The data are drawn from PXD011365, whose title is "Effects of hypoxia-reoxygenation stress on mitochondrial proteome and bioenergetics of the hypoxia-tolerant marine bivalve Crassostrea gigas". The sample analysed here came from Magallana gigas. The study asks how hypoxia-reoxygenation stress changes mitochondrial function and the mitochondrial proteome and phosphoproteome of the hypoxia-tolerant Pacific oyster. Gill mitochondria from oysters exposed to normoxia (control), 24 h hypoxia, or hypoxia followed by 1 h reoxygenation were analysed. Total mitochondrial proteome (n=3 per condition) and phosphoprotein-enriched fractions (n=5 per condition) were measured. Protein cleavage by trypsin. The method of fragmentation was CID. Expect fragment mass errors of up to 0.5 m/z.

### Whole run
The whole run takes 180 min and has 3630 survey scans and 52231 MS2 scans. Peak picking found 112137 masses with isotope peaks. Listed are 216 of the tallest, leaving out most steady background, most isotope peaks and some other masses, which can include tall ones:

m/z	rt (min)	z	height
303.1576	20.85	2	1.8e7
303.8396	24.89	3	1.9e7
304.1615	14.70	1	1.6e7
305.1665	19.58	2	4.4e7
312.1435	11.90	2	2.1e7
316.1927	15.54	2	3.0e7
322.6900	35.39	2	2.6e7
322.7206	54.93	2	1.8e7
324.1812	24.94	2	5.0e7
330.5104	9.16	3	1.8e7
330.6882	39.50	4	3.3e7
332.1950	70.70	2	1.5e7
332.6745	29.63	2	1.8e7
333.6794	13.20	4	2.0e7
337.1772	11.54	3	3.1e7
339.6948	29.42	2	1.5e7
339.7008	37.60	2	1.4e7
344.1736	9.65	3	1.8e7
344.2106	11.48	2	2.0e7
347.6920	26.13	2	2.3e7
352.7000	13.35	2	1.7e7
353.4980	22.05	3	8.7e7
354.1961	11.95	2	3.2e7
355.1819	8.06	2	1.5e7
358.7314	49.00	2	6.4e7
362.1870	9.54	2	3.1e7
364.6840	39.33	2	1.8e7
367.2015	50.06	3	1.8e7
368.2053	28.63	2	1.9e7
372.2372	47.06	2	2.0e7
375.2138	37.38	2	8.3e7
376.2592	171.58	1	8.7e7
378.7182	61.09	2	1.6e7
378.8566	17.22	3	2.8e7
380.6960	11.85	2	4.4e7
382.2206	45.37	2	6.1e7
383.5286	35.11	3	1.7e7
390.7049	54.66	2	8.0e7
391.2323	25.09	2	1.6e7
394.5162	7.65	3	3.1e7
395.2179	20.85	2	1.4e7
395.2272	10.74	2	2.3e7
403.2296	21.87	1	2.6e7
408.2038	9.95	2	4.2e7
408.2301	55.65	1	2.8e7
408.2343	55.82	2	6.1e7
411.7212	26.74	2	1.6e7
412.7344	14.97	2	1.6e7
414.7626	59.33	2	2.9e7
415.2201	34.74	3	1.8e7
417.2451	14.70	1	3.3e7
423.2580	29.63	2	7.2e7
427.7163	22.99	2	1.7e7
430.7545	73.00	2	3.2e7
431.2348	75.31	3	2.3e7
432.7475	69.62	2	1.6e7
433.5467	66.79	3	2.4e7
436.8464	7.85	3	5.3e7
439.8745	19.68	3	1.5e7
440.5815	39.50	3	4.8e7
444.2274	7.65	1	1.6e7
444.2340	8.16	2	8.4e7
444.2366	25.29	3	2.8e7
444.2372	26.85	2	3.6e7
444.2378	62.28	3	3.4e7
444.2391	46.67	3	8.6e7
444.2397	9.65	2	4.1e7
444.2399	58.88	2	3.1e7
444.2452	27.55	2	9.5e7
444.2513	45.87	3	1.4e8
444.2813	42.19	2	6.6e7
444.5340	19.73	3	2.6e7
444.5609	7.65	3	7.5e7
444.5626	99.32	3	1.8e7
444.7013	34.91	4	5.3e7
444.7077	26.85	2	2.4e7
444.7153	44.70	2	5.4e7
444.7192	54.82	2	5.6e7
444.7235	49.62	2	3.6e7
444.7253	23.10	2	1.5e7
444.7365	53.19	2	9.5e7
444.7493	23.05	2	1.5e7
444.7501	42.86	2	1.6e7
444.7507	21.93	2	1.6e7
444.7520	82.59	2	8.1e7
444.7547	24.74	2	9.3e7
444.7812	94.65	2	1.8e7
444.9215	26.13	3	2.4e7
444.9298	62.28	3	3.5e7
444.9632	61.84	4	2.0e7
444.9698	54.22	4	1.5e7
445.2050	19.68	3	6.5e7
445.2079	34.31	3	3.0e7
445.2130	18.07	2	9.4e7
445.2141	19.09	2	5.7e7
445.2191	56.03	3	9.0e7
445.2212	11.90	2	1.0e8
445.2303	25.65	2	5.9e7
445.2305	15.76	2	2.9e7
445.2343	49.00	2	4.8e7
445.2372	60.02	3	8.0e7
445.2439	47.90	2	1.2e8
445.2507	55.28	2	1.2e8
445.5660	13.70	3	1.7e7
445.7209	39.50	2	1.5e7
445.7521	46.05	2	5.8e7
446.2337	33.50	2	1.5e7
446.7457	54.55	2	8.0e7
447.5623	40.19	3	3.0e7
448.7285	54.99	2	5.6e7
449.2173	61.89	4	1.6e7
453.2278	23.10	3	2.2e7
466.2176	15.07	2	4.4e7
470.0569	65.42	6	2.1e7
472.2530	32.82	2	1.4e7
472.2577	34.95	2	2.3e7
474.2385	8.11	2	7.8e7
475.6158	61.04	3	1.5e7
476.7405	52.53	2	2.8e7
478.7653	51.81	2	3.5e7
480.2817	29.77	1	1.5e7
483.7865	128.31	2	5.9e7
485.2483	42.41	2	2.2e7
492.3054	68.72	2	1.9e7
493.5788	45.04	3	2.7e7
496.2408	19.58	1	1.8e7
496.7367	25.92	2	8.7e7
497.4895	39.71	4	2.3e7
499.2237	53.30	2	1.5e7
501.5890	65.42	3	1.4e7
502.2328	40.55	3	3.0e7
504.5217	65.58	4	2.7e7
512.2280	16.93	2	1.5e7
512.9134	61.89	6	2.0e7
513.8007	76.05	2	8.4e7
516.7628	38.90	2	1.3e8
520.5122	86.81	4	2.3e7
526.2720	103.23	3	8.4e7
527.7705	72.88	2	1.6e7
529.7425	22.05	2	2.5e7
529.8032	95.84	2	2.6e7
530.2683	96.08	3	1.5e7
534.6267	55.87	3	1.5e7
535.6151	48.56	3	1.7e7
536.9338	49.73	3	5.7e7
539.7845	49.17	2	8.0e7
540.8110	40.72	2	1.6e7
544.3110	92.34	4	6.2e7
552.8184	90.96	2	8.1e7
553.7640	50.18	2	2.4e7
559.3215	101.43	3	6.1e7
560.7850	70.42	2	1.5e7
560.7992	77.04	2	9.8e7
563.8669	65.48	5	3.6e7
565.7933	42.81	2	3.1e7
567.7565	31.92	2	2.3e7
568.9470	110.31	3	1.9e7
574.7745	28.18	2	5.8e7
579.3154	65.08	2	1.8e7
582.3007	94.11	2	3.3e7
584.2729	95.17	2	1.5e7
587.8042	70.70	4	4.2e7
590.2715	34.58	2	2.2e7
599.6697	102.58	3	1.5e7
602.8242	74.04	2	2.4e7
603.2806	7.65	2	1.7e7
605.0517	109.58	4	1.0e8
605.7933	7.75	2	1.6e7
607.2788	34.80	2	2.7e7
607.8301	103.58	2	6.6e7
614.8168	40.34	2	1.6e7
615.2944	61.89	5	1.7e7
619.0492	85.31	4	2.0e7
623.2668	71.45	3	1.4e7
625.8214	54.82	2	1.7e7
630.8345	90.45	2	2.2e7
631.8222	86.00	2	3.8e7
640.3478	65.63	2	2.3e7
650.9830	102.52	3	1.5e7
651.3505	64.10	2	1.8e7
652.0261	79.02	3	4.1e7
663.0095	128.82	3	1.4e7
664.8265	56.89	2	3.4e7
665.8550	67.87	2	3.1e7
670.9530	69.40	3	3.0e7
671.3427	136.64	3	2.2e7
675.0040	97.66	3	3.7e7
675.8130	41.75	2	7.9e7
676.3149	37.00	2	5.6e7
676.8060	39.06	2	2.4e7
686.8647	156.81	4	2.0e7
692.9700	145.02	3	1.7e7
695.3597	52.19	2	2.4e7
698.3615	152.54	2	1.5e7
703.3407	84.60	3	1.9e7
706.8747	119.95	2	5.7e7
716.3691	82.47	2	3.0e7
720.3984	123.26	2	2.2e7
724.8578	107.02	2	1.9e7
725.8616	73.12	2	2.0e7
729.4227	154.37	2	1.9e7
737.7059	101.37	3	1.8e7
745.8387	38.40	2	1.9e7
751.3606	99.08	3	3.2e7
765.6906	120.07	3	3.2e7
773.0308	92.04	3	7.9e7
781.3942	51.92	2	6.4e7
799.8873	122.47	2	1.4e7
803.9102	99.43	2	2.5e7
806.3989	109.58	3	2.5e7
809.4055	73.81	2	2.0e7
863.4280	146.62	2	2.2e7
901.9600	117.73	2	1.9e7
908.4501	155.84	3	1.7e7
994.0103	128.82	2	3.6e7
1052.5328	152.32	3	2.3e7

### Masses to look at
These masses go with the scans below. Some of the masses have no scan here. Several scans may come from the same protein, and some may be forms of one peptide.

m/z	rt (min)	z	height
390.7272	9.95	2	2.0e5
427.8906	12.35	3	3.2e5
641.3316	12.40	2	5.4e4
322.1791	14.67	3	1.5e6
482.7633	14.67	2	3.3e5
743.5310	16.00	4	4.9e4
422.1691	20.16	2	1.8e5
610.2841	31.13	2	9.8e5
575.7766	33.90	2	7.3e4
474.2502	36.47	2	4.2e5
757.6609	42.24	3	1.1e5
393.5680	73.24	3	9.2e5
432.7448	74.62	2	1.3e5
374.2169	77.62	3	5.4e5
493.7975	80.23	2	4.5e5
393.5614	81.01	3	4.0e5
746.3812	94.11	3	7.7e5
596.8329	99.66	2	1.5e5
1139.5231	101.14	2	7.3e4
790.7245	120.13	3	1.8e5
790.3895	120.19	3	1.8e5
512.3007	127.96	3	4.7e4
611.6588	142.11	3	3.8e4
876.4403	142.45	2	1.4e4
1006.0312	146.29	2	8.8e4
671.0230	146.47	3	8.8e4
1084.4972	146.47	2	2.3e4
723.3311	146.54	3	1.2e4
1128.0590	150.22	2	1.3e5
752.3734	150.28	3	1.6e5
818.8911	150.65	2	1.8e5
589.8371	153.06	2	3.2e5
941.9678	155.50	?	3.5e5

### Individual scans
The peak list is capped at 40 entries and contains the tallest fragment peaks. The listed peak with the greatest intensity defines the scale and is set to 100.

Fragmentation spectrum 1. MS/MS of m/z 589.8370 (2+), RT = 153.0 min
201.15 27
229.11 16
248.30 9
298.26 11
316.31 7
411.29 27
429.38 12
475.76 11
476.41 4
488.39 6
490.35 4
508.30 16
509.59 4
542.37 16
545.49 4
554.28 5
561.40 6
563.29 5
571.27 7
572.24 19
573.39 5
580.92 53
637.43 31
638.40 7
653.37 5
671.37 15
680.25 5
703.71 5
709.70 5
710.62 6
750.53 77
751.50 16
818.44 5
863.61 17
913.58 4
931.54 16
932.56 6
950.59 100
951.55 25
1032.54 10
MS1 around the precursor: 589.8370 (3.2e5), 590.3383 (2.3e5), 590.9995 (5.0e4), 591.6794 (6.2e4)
Best hit: DISILEFLTK - secure
From: Sushi domain-containing protein 2 (CGI_10028828, K1R0I5, Magallana gigas)
Interpreted peaks:
950.59 y(8)
750.53 y(6)
580.92 prec-H2O^2+
637.43 y(5)
411.29 b(4)-H2O
201.15 a(2)
951.55 y(8) isotope
863.61 y(7)
229.11 b(2)
508.30 y(4)
542.37 b(5)
931.54 b(8)
751.50 y(6) isotope
671.37 b(6)
429.38 b(4)
475.76 y(8)^2+
298.26 b(3)-H2O
1032.54 b(9)
248.30 y(2)
638.40 y(5) isotope
316.31 b(3)
653.37 b(6)-H2O
818.44 b(7)
490.35 y(4)-H2O
913.58 b(8)-H2O

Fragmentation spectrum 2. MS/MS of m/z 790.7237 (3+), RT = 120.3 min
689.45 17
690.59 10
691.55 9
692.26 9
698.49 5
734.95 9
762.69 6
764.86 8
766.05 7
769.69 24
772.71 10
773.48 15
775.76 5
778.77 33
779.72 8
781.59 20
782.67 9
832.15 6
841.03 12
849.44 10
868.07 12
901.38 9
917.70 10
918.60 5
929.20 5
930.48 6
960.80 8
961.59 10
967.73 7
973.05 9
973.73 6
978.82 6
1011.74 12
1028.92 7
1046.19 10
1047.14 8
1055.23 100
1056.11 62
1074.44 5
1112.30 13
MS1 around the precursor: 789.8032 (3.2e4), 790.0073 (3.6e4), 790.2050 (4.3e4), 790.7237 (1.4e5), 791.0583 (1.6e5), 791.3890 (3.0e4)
Best hit: FLSTSVDYFKDDYVSENVLK with an M+1 precursor - probable
From: CNNM transmembrane domain-containing protein (A0A8W8IMY0, Magallana gigas)
Interpreted peaks:
1055.23 y(18)^2+
689.45 y(6)
1112.30 b(19)^2+
841.03 b(14)^2+
868.07 y(14)^2+
1011.74 y(17)^2+
917.70 y(15)^2+
690.59 y(6) isotope

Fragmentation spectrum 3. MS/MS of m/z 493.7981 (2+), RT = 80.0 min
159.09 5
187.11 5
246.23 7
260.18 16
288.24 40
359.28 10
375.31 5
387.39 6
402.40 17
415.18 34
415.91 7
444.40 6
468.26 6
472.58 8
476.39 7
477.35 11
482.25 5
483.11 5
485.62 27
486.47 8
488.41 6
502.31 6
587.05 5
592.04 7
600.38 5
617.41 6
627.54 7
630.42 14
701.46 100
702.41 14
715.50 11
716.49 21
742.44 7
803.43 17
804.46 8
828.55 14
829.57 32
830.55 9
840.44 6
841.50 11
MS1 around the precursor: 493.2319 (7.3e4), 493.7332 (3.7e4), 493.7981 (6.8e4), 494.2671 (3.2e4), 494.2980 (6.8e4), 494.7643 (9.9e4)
Best hit: SALDQIIVK - secure
From: Phospholipid scramblase (CGI_10006166, K1PNC5, Magallana gigas)
Interpreted peaks:
415.18 y(7)^2+
828.55 y(7)
715.50 y(6)
359.28 y(3)
472.58 y(4)
246.23 y(2)
840.44 b(8)
387.39 b(4)
159.09 b(2)

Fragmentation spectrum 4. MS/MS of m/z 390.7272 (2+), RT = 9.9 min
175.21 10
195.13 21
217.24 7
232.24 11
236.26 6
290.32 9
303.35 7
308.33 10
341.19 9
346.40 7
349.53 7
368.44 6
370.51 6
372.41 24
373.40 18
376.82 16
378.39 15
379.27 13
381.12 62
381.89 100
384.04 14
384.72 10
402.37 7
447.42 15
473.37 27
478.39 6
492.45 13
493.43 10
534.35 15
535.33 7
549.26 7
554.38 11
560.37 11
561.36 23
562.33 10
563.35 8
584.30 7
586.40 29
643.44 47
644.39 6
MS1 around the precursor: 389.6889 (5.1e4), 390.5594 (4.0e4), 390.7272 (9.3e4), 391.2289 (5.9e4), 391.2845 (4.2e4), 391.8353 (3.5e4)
Best hit: HGLAVGAR - secure
From: CNNM transmembrane domain-containing protein (A0A8W8IMY0, Magallana gigas)
Interpreted peaks:
381.89 prec-H2O^2+
643.44 y(7)
586.40 y(6)
473.37 y(5)
195.13 b(2)
175.21 y(1)
308.33 b(3)
402.37 y(4)
535.33 b(6)
303.35 y(3)
478.39 b(5)
644.39 y(7) isotope

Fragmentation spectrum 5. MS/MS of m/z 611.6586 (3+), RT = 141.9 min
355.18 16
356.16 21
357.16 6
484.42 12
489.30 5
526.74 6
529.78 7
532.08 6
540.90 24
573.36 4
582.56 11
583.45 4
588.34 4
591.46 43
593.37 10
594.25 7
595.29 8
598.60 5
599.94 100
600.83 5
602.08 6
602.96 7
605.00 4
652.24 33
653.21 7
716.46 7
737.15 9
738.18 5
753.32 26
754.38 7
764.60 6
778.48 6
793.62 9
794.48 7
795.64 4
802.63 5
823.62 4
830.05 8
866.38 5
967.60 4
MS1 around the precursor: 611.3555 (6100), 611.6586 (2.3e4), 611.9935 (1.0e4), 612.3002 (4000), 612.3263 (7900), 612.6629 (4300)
Best hit: QKIEILELLTGC(cam)EMR - probable
From: Phospholipid scramblase (CGI_10006166, K1PNC5, Magallana gigas)
Interpreted peaks:
591.46 b(10)^2+
652.24 y(5)
753.32 y(6)
540.90 b(9)^2+
484.42 b(8)^2+
582.56 b(10)-H2O^2+
595.29 y(4)
830.05 b(14)^2+
653.21 y(5) isotope
754.38 y(6) isotope
764.60 b(13)^2+
866.38 y(7)
967.60 b(8)

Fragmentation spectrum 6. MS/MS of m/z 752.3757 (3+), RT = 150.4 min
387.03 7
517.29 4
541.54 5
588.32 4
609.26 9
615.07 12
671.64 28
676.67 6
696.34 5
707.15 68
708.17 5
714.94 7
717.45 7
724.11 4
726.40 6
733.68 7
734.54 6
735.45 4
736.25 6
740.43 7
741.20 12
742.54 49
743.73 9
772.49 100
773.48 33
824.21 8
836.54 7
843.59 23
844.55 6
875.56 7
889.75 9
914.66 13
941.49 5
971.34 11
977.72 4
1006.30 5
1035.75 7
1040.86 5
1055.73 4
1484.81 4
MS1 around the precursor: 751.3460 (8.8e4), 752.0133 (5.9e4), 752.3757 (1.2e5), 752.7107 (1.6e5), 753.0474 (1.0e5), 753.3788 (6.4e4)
Best hit: NAEYMPYIVFLAAPSADVQR - probable
From: MAGUK p55 subfamily member 6 (A0A8W8KU66, Magallana gigas)
Interpreted peaks:
772.49 y(7)
707.15 b(12)^2+
742.54 b(13)^2+
773.48 y(7) isotope
671.64 b(11)^2+
843.59 y(8)
914.66 y(9)
615.07 b(10)^2+
971.34 y(17)^2+
889.75 y(16)^2+
609.26 b(5)
824.21 y(15)^2+
733.68 b(13)-H2O^2+
1035.75 y(18)^2+
387.03 y(7)^2+
844.55 y(8) isotope
588.32 y(5)
517.29 y(4)

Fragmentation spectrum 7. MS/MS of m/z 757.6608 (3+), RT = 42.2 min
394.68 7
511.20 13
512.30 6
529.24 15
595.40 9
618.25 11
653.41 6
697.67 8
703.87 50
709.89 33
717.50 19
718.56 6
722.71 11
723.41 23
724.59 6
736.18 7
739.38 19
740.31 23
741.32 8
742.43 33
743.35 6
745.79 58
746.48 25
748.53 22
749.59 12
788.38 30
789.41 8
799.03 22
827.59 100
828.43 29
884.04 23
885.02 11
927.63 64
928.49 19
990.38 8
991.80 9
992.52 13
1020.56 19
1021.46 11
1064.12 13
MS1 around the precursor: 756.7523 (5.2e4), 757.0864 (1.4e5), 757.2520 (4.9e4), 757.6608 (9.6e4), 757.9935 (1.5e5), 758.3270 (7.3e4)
Best hit: GSSGESLGYEDAKSDPDGQSER - secure
From: CNNM transmembrane domain-containing protein (A0A8W8IMY0, Magallana gigas)
Interpreted peaks:
827.59 y(15)^2+
927.63 y(17)^2+
709.89 y(20)^3+
742.43 b(15)^2+
788.38 y(7)
884.04 y(16)^2+
799.03 y(14)^2+
717.50 y(13)^2+
1020.56 y(19)^2+
1064.12 y(20)^2+
618.25 b(7)
991.80 y(18)^2+
595.40 y(11)^2+
990.38 y(9)
789.41 y(7) isotope
394.68 y(7)^2+

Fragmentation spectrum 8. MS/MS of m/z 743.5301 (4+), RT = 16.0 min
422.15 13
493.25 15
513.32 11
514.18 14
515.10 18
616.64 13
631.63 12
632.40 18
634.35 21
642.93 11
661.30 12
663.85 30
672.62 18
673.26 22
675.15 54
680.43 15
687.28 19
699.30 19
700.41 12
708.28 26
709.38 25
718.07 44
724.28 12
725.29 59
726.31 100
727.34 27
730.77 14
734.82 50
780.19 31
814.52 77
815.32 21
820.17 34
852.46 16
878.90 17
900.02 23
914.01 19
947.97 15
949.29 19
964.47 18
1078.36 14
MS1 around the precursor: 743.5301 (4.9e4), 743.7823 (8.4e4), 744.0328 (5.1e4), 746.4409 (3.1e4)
Best hit: RQDDGDNNEESHDDEHEEGESEGEGR - secure
From: Methenyltetrahydrofolate synthase domain-containing protein (A0A8W8N6N5, Magallana gigas)
Interpreted peaks:
814.52 b(14)^2+
675.15 b(17)^3+
718.07 b(18)^3+
820.17 y(8)
780.19 b(20)^3+
900.02 y(16)^2+
634.35 y(6)
949.29 y(9)
699.30 b(12)^2+
687.28 b(6)
515.10 b(4)
964.47 y(17)^2+
878.90 b(15)^2+
1078.36 y(10)

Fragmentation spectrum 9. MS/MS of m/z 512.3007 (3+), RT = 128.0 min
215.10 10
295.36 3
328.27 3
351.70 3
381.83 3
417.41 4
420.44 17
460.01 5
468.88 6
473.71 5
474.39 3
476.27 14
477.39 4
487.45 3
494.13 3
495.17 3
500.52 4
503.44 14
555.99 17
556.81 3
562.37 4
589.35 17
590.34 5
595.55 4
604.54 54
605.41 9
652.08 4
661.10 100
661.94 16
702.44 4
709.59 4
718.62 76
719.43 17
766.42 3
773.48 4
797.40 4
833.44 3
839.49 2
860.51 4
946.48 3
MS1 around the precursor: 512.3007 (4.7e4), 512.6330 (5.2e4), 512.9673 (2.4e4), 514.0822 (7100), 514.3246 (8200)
Best hit: VDLPHLSAILSLEK - secure
From: CNNM transmembrane domain-containing protein (A0A8W8IMY0, Magallana gigas)
Interpreted peaks:
661.10 y(12)^2+
718.62 y(13)^2+
604.54 y(11)^2+
555.99 y(10)^2+
589.35 y(5)
476.27 y(4)
215.10 b(2)
590.34 y(5) isotope
702.44 y(6)
417.41 b(8)^2+
860.51 y(8)
477.39 y(4) isotope
562.37 b(5)
773.48 y(7)
328.27 b(3)
833.44 b(8)
295.36 y(5)^2+
487.45 y(9)^2+
381.83 b(7)^2+
351.70 y(6)^2+
946.48 b(9)

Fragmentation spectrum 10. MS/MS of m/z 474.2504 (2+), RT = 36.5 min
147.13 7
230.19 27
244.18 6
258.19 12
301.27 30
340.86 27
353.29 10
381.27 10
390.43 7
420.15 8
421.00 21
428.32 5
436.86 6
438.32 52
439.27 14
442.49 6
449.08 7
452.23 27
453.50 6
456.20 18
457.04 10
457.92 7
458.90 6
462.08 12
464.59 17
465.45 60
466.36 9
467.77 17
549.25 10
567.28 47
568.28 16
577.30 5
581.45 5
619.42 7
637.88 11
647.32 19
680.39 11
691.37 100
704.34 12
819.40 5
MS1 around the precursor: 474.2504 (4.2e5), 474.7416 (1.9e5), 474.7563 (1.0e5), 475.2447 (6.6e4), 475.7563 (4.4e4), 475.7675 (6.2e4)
Best hit: (pyro)-QGVLEHGPK - secure
From: Enoyl reductase (ER) domain-containing protein (A0A8W8K453, Magallana gigas)
Interpreted peaks:
465.45 prec-H2O^2+
438.32 y(4)
567.28 y(5)
301.27 y(3)
340.86 y(6)^2+
647.32 b(6)
568.28 y(5) isotope
439.27 y(4) isotope
704.34 b(7)
680.39 y(6)
381.27 b(4)
549.25 y(5)-H2O
147.13 y(1)
619.42 a(6)
390.43 y(7)^2+
244.18 y(2)
819.40 y(8)-NH3

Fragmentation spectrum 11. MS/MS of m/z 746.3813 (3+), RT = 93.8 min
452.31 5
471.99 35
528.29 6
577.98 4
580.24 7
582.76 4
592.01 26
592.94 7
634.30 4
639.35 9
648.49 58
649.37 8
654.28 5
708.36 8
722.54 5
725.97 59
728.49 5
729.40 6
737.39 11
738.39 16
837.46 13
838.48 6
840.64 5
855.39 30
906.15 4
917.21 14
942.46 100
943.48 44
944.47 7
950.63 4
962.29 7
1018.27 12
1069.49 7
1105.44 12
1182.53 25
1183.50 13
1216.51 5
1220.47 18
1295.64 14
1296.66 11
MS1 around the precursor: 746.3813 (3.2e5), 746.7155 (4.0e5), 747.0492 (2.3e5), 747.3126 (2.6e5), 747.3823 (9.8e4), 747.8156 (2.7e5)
Best hit: IVNEEGDGPTGLIPAQQLEEK - uncertain
From: MAGUK p55 subfamily member 6 (A0A8W8KU66, Magallana gigas), if the peptide is right
Interpreted peaks:
942.46 y(8)
648.49 b(13)^2+
943.48 y(8) isotope
471.99 y(8)^2+
592.01 b(12)^2+
1182.53 b(12)
917.21 b(18)^2+
1295.64 b(13)
1183.50 b(12) isotope
1296.66 b(13) isotope
639.35 b(13)-H2O^2+
1069.49 b(11)
528.29 y(9)^2+
729.40 a(7)
582.76 b(12)-H2O^2+

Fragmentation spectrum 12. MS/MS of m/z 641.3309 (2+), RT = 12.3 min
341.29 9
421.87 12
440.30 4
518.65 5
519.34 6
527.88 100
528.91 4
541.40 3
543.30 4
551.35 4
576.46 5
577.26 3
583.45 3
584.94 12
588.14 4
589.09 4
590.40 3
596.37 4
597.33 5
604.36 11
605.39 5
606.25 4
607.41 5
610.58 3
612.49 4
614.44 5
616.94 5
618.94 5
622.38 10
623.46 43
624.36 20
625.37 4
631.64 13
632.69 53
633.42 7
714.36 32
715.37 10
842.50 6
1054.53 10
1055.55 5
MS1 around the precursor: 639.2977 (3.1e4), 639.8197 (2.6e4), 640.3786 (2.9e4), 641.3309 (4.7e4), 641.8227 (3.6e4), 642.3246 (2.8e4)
Best hit: INPDKPQENAR - secure
From: Methenyltetrahydrofolate synthase domain-containing protein (A0A8W8N6N5, Magallana gigas)
Interpreted peaks:
527.88 y(9)^2+
632.69 prec-H2O^2+
714.36 y(6)
421.87 y(7)^2+
584.94 y(10)^2+
715.37 y(6) isotope
1054.53 y(9)
842.50 y(7)
1055.55 y(9) isotope
440.30 b(4)
551.35 b(5)-NH3

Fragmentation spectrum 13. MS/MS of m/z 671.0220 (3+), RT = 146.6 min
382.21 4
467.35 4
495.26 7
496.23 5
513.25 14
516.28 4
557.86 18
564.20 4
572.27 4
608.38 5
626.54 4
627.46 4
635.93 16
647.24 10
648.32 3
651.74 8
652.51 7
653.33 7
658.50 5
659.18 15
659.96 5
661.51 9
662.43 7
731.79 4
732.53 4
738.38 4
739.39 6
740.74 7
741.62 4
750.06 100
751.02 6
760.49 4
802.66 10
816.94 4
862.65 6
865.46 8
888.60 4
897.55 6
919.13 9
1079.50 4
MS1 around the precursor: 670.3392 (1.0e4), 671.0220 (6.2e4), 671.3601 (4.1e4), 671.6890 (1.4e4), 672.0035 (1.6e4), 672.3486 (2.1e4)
Best hit: EVNGIPVSTPEQLMDIIR - probable
From: MAGUK p55 subfamily member 6 (A0A8W8KU66, Magallana gigas)
Interpreted peaks:
750.06 y(13)^2+
557.86 y(9)^2+
513.25 b(5)
647.24 y(5)
919.13 b(17)^2+
651.74 y(11)^2+
495.26 b(5)-H2O
897.55 b(9)
862.65 b(16)^2+
608.38 y(10)^2+
626.54 b(12)^2+
760.49 y(6)
888.60 y(7)
382.21 b(4)-H2O
516.28 y(4)
648.32 y(5) isotope

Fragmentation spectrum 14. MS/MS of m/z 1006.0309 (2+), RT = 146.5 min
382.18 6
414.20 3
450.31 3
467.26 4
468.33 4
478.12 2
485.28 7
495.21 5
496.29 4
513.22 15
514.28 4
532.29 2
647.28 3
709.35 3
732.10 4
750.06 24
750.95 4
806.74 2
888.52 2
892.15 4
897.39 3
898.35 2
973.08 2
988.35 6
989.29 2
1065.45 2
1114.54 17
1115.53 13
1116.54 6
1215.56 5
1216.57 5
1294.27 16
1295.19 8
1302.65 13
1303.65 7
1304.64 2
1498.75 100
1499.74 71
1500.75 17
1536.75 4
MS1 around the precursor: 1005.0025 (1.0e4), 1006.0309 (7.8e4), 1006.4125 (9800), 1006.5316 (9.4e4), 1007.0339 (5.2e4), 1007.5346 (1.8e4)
Same neutral mass as scan 13, in a different charge state and at about the same time. Shared peaks include scan 13's b(5), b(9), y(5), y(7) and y(13)^2+.
Best hit: EVNGIPVSTPEQLMDIIR - probable
From: MAGUK p55 subfamily member 6 (A0A8W8KU66, Magallana gigas)
Interpreted peaks:
1498.75 y(13)
1499.74 y(13) isotope
750.06 y(13)^2+
1114.54 y(9)
513.22 b(5)
1302.65 y(11)
1115.53 y(9) isotope
1303.65 y(11) isotope
485.28 a(5)
382.18 b(4)-H2O
1215.56 y(10)
495.21 b(5)-H2O
892.15 y(16)^2+
514.28 b(5) isotope
897.39 b(9)
709.35 b(7)
647.28 y(5)
898.35 b(9) isotope
888.52 y(7)

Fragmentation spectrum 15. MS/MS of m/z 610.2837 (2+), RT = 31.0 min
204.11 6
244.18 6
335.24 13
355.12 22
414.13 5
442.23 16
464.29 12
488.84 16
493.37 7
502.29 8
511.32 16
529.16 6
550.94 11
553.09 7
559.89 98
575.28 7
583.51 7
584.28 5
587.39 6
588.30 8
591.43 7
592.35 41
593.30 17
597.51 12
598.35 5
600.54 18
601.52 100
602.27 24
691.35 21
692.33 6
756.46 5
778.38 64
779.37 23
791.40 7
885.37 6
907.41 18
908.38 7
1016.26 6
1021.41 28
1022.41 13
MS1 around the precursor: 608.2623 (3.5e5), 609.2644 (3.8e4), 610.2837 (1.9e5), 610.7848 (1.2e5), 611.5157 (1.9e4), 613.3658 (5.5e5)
Best hit: TPNESVQEMGK - secure
From: Methenyltetrahydrofolate synthase domain-containing protein (A0A8W8N6N5, Magallana gigas)
Interpreted peaks:
601.52 prec-H2O^2+
559.89 y(10)^2+
778.38 y(7)
592.35 y(5)
1021.41 y(9)
602.27 prec-NH3^2+
779.37 y(7) isotope
691.35 y(6)
907.41 y(8)
593.30 y(5) isotope
511.32 y(9)^2+ or b(5)-H2O
442.23 b(4)
335.24 y(3)
1022.41 y(9) isotope
464.29 y(4)
550.94 y(10)-H2O^2+
502.29 y(9)-H2O^2+
908.38 y(8) isotope
575.28 y(5)-NH3
204.11 y(2)
529.16 b(5)
885.37 b(8)
692.33 y(6) isotope
756.46 b(7)
414.13 a(4)

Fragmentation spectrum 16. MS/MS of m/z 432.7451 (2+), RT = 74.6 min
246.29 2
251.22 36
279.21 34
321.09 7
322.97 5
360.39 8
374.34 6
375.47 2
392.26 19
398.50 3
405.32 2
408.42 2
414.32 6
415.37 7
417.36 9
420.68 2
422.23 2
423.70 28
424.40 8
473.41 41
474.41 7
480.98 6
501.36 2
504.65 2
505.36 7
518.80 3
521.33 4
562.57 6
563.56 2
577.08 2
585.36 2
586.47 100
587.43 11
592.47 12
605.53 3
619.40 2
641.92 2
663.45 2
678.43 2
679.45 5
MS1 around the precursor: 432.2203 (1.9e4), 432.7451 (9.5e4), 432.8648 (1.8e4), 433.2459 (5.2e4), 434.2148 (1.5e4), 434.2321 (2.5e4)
Best hit: DYLLNVK - secure
From: Amine oxidase (CGI_10011622, K1QZN7, Magallana gigas)
Interpreted peaks:
586.47 y(5)
473.41 y(4)
251.22 a(2)
279.21 b(2)
423.70 prec-H2O^2+
392.26 b(3)
587.43 y(5) isotope
360.39 y(3)
474.41 y(4) isotope
505.36 b(4)
374.34 b(3)-H2O
246.29 y(2)
619.40 b(5)

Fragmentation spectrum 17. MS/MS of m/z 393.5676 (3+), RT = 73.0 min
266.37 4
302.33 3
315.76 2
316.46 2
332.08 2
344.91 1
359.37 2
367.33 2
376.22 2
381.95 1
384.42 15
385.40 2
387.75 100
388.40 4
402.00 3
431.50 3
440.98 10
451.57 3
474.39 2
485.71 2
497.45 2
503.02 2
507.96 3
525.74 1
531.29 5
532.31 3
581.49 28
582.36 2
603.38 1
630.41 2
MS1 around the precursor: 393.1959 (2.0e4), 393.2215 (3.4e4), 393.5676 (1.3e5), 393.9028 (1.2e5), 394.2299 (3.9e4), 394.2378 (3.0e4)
Best hit: QGLLHVGDVIK - secure
From: MAGUK p55 subfamily member 6 (A0A8W8KU66, Magallana gigas)
Interpreted peaks:
387.75 prec-H2O^3+
384.42 y(7)^2+
440.98 y(8)^2+
359.37 y(3)

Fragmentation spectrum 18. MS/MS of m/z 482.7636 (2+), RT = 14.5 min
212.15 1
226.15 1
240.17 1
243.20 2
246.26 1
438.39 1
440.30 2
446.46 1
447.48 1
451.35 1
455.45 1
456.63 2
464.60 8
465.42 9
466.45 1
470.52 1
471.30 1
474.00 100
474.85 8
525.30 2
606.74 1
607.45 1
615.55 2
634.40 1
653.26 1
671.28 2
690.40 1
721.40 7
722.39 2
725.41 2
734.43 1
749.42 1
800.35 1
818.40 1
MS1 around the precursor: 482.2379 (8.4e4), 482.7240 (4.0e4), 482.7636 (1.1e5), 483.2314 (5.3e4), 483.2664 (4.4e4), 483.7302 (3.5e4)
Best hit: QGVLEHGPK - probable
From: Enoyl reductase (ER) domain-containing protein (A0A8W8K453, Magallana gigas)
Interpreted peaks:
474.00 prec-H2O^2+
721.40 b(7)
722.39 b(7) isotope

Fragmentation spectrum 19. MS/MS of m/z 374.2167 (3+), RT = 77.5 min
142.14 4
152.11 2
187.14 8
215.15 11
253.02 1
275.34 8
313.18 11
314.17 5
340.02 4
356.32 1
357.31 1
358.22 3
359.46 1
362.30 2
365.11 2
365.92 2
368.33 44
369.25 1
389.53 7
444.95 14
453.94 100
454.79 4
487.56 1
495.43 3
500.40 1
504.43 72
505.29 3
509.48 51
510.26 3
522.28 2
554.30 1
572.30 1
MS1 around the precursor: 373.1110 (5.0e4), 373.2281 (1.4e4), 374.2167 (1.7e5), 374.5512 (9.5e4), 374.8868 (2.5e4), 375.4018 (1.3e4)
Best hit: LTELDVFKR - secure
From: Methenyltetrahydrofolate synthase domain-containing protein (A0A8W8N6N5, Magallana gigas)
Interpreted peaks:
453.94 y(7)^2+
504.43 y(8)^2+
368.33 prec-H2O^3+
444.95 y(7)-H2O^2+
215.15 b(2)
275.34 y(4)^2+
187.14 a(2)
389.53 y(6)^2+
495.43 y(8)-H2O^2+

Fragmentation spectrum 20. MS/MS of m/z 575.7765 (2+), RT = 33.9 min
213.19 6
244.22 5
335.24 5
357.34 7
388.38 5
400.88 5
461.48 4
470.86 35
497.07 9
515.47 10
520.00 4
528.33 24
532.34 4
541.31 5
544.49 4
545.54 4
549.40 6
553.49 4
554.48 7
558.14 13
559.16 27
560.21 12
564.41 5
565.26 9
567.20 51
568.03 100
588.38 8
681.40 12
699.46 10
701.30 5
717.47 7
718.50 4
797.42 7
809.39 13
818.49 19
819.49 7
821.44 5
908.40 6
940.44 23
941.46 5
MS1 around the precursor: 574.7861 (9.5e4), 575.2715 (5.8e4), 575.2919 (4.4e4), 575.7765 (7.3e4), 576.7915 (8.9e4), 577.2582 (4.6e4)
Best hit: none found

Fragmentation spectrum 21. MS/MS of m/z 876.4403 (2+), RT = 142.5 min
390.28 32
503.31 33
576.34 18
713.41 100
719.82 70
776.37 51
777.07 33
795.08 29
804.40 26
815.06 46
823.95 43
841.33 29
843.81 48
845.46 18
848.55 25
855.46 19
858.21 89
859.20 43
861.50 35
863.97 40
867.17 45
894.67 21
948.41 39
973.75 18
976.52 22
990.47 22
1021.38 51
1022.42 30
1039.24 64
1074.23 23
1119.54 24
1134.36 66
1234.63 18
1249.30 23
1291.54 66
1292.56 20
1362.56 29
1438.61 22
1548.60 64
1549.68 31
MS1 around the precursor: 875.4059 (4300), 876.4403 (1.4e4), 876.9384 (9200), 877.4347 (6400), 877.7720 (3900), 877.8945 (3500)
Best hit: EALFGDENYPILWGK - probable
From: Phospholipid/glycerol acyltransferase domain-containing protein (A0A8W8JIY6, Magallana gigas)
Interpreted peaks:
713.41 y(6)
858.21 b(8)-H2O
719.82 y(12)^2+
1291.54 y(11)
1039.24 b(9)
1548.60 b(13)
776.37 y(13)^2+
1021.38 b(9)-H2O
867.17 prec-H2O^2+
859.20 b(8)-H2O isotope
503.31 y(4)
390.28 y(3)
1549.68 b(13) isotope
1362.56 b(12)
1119.54 y(9)
1249.30 b(11)
990.47 y(8)
1438.61 y(12)
1292.56 y(11) isotope
1234.63 y(10)

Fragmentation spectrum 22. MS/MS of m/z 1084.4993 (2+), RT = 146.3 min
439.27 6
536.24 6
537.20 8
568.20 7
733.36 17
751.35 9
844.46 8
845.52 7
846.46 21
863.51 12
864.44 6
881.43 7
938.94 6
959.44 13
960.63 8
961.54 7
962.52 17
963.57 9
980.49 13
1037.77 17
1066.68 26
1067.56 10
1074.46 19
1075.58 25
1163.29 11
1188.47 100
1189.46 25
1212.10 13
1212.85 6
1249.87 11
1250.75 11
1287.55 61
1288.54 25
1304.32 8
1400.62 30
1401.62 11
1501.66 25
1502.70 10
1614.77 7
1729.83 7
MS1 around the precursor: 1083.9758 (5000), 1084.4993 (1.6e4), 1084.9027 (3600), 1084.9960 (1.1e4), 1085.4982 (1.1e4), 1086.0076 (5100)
Best hit: QYFDLTLVNDDFEETYR - secure
From: MAGUK p55 subfamily member 6 (A0A8W8KU66, Magallana gigas)
Interpreted peaks:
1188.47 y(9)
1287.55 y(10)
1400.62 y(11)
1288.54 y(10) isotope
1075.58 prec-H2O^2+
1501.66 y(12)
1189.46 y(9) isotope
1074.46 y(8)
962.52 b(8)-H2O
959.44 y(7)
980.49 b(8)
863.51 b(7)-H2O
1401.62 y(11) isotope
1502.70 y(12) isotope
751.35 b(6)-NH3
963.57 b(8)-H2O isotope
537.20 b(4)-NH3
844.46 y(6)
960.63 y(7) isotope
1614.77 y(13)
881.43 b(7)
568.20 y(4)
536.24 b(4)-H2O
938.94 y(15)^2+

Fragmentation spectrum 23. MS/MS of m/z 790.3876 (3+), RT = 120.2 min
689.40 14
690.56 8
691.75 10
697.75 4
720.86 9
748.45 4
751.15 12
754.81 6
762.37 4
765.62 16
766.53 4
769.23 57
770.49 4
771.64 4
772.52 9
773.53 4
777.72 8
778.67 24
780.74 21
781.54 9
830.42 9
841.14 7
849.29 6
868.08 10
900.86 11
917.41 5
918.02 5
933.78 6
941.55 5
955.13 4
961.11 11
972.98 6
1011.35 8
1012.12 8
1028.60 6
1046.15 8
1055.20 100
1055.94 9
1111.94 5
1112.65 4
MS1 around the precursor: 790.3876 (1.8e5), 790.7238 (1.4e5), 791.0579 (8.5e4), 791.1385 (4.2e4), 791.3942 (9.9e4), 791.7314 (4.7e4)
Best hit: FLSTSVDYFKDDYVSENVLK - probable
From: CNNM transmembrane domain-containing protein (A0A8W8IMY0, Magallana gigas)
Interpreted peaks:
1055.20 y(18)^2+
689.40 y(6)
961.11 y(16)^2+
868.08 y(14)^2+
1055.94 b(18)^2+
1011.35 y(17)^2+
690.56 y(6) isotope
917.41 y(15)^2+
770.49 y(7)-H2O

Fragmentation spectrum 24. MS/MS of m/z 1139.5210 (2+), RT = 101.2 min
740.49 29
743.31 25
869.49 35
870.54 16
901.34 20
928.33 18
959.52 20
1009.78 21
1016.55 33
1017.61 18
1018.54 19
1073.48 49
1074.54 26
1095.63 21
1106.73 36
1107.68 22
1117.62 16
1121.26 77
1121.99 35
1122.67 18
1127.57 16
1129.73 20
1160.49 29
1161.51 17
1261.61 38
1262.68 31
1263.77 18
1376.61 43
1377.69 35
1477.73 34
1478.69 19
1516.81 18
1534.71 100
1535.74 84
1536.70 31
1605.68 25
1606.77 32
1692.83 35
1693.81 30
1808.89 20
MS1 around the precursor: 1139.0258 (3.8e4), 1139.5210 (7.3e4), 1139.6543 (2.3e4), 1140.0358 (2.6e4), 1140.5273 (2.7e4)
Best hit: LQDLDSAGTDTSGFESETLYK with an M+1 precursor - secure
From: Mannose-6-phosphate isomerase (CGI_10016648, K1QR42, Magallana gigas)
Interpreted peaks:
1534.71 y(14)
1535.74 y(14) isotope
1073.48 y(9)
1376.61 y(12)
1261.61 y(11)
869.49 y(7)
1692.83 y(16)
1377.69 y(12) isotope
1477.73 y(13)
1016.55 y(8)
1606.77 b(16)-H2O
1262.68 y(11) isotope
1693.81 y(16) isotope
740.49 y(6)
1160.49 y(10)
1074.54 y(9) isotope
743.31 b(7)
1605.68 y(15)
901.34 b(9)
1018.54 y(19)^2+
1478.69 y(13) isotope
1516.81 y(14)-H2O
1017.61 y(8) isotope
1161.51 y(10) isotope
870.54 y(7) isotope
1117.62 b(11)

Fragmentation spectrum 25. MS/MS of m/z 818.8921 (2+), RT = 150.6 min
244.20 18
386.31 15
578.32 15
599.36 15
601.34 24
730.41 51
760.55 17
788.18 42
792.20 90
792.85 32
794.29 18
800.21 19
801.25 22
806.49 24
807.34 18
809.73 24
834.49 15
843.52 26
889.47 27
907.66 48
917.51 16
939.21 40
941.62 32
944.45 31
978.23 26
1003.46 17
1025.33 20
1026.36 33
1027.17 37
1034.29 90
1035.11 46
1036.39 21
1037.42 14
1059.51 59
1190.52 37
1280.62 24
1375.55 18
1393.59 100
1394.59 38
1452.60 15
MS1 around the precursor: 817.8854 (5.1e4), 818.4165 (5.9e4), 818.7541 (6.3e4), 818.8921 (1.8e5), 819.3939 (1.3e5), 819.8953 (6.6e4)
Best hit: AIDFMDTLEEDIPK - secure
From: Radial spoke head protein 9 homolog (A0A8W8ICW5, Magallana gigas)
Interpreted peaks:
1393.59 b(12)
1059.51 y(9)
730.41 y(6)
1394.59 b(12) isotope
1190.52 y(10)
944.45 y(8)
889.47 b(8)-H2O
843.52 y(7)
1280.62 b(11)
809.73 prec-H2O^2+
601.34 y(5)
1036.39 b(9)
1375.55 b(12)-H2O
244.20 y(2)
794.29 b(7)
1452.60 y(12)
578.32 b(5)
1037.42 b(9) isotope

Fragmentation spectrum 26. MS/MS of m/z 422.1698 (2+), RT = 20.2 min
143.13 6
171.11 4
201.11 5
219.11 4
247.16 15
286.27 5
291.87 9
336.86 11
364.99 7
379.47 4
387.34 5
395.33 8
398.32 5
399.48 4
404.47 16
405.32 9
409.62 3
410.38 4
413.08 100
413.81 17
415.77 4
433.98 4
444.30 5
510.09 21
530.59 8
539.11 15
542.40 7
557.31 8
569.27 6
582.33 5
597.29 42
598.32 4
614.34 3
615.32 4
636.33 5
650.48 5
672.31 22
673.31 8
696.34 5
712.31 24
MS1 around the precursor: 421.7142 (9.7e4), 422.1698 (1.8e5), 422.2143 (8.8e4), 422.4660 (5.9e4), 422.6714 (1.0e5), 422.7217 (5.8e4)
Best hit: MDSDYGR - probable
From: Methenyltetrahydrofolate synthase domain-containing protein (A0A8W8N6N5, Magallana gigas)
Interpreted peaks:
413.08 prec-H2O^2+
597.29 y(5)
712.31 y(6)
510.09 y(4)
247.16 b(2)
395.33 y(3)
598.32 y(5) isotope
219.11 a(2)

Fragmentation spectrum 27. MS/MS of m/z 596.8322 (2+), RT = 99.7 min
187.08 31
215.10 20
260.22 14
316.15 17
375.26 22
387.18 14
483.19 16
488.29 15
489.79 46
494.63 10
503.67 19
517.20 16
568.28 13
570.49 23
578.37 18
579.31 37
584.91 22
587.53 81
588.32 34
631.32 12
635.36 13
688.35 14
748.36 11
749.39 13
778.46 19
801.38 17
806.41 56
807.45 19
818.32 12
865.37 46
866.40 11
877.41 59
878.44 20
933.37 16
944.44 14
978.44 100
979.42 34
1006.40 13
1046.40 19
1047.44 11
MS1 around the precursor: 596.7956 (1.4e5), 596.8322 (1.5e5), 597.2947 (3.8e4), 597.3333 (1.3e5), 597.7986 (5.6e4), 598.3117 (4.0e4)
Best hit: TILSNFEQLK - secure
From: STING ligand-binding domain-containing protein (A0A8W8IM45, Magallana gigas)
Interpreted peaks:
978.44 y(8)
587.53 prec-H2O^2+
865.37 y(7)
489.79 y(8)^2+
979.42 y(8) isotope
187.08 a(2)
215.10 b(2)
778.46 y(6)
1046.40 b(9)
933.37 b(8)
517.20 y(4)
387.18 a(4)
260.22 y(2)
866.40 y(7) isotope
1047.44 b(9) isotope

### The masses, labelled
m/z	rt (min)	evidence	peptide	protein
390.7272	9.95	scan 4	HGLAVGAR	CNNM transmembrane domain-containing protein (A0A8W8IMY0)
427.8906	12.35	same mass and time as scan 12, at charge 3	INPDKPQENAR	Methenyltetrahydrofolate synthase domain-containing protein (A0A8W8N6N5)
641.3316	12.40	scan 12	INPDKPQENAR	Methenyltetrahydrofolate synthase domain-containing protein (A0A8W8N6N5)
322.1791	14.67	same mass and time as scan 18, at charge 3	QGVLEHGPK	Enoyl reductase (ER) domain-containing protein (A0A8W8K453)
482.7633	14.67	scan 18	QGVLEHGPK	Enoyl reductase (ER) domain-containing protein (A0A8W8K453)
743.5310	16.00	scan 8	RQDDGDNNEESHDDEHEEGESEGEGR	Methenyltetrahydrofolate synthase domain-containing protein (A0A8W8N6N5)
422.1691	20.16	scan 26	MDSDYGR	Methenyltetrahydrofolate synthase domain-containing protein (A0A8W8N6N5)
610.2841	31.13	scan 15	TPNESVQEMGK	Methenyltetrahydrofolate synthase domain-containing protein (A0A8W8N6N5)
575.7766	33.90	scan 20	no label	-
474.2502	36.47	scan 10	(pyro)-QGVLEHGPK	Enoyl reductase (ER) domain-containing protein (A0A8W8K453)
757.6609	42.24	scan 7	GSSGESLGYEDAKSDPDGQSER	CNNM transmembrane domain-containing protein (A0A8W8IMY0)
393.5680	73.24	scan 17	QGLLHVGDVIK	MAGUK p55 subfamily member 6 (A0A8W8KU66)
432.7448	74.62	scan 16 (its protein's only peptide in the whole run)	DYLLNVK	Amine oxidase (K1QZN7) (rests on one peptide)
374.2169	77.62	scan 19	LTELDVFKR	Methenyltetrahydrofolate synthase domain-containing protein (A0A8W8N6N5)
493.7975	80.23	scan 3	SALDQIIVK	Phospholipid scramblase (K1PNC5)
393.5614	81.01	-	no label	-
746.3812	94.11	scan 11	IVNEEGDGPTGLIPAQQLEEK (uncertain)	MAGUK p55 subfamily member 6 (A0A8W8KU66), if the peptide is right
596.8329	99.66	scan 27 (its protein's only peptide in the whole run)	TILSNFEQLK	STING ligand-binding domain-containing protein (A0A8W8IM45) (rests on one peptide)
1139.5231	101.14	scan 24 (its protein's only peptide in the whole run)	LQDLDSAGTDTSGFESETLYK with an M+1 precursor	Mannose-6-phosphate isomerase (K1QR42) (rests on one peptide)
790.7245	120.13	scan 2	FLSTSVDYFKDDYVSENVLK with an M+1 precursor	CNNM transmembrane domain-containing protein (A0A8W8IMY0)
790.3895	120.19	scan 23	FLSTSVDYFKDDYVSENVLK	CNNM transmembrane domain-containing protein (A0A8W8IMY0)
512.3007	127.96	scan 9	VDLPHLSAILSLEK	CNNM transmembrane domain-containing protein (A0A8W8IMY0)
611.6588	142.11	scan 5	QKIEILELLTGC(cam)EMR	Phospholipid scramblase (K1PNC5)
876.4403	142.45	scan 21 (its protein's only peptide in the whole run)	EALFGDENYPILWGK	Phospholipid/glycerol acyltransferase domain-containing protein (A0A8W8JIY6) (rests on one peptide)
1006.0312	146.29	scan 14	EVNGIPVSTPEQLMDIIR	MAGUK p55 subfamily member 6 (A0A8W8KU66)
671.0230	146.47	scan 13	EVNGIPVSTPEQLMDIIR	MAGUK p55 subfamily member 6 (A0A8W8KU66)
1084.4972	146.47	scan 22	QYFDLTLVNDDFEETYR	MAGUK p55 subfamily member 6 (A0A8W8KU66)
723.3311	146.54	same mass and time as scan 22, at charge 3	QYFDLTLVNDDFEETYR	MAGUK p55 subfamily member 6 (A0A8W8KU66)
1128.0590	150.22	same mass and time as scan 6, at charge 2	NAEYMPYIVFLAAPSADVQR	MAGUK p55 subfamily member 6 (A0A8W8KU66)
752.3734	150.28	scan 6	NAEYMPYIVFLAAPSADVQR	MAGUK p55 subfamily member 6 (A0A8W8KU66)
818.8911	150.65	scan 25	AIDFMDTLEEDIPK	Radial spoke head protein 9 homolog (A0A8W8ICW5)
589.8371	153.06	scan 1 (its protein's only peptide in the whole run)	DISILEFLTK	Sushi domain-containing protein 2 (K1R0I5) (rests on one peptide)
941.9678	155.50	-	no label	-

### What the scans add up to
- Scans 2, 4, 7, 9 and 23: 4 peptides of CNNM transmembrane domain-containing protein (A0A8W8IMY0, Magallana gigas). These scans cover residues 24-37, 264-271, 525-544 and 773-794 of its 814 residues.
- Scans 3 and 5: 2 peptides of Phospholipid scramblase (CGI_10006166, K1PNC5, Magallana gigas). These scans cover residues 214-237 of its 434 residues.
- Scans 6, 13, 14, 17 and 22: 4 peptides of MAGUK p55 subfamily member 6 (A0A8W8KU66, Magallana gigas). These scans cover residues 187-215, 469-488 and 532-548 of its 570 residues. Scan 11 may belong here too.
- Scans 8, 12, 15, 19 and 26: 5 peptides of Methenyltetrahydrofolate synthase domain-containing protein (A0A8W8N6N5, Magallana gigas). These scans cover residues 8-18, 62-70, 76-86, 285-291 and 357-382 of its 522 residues.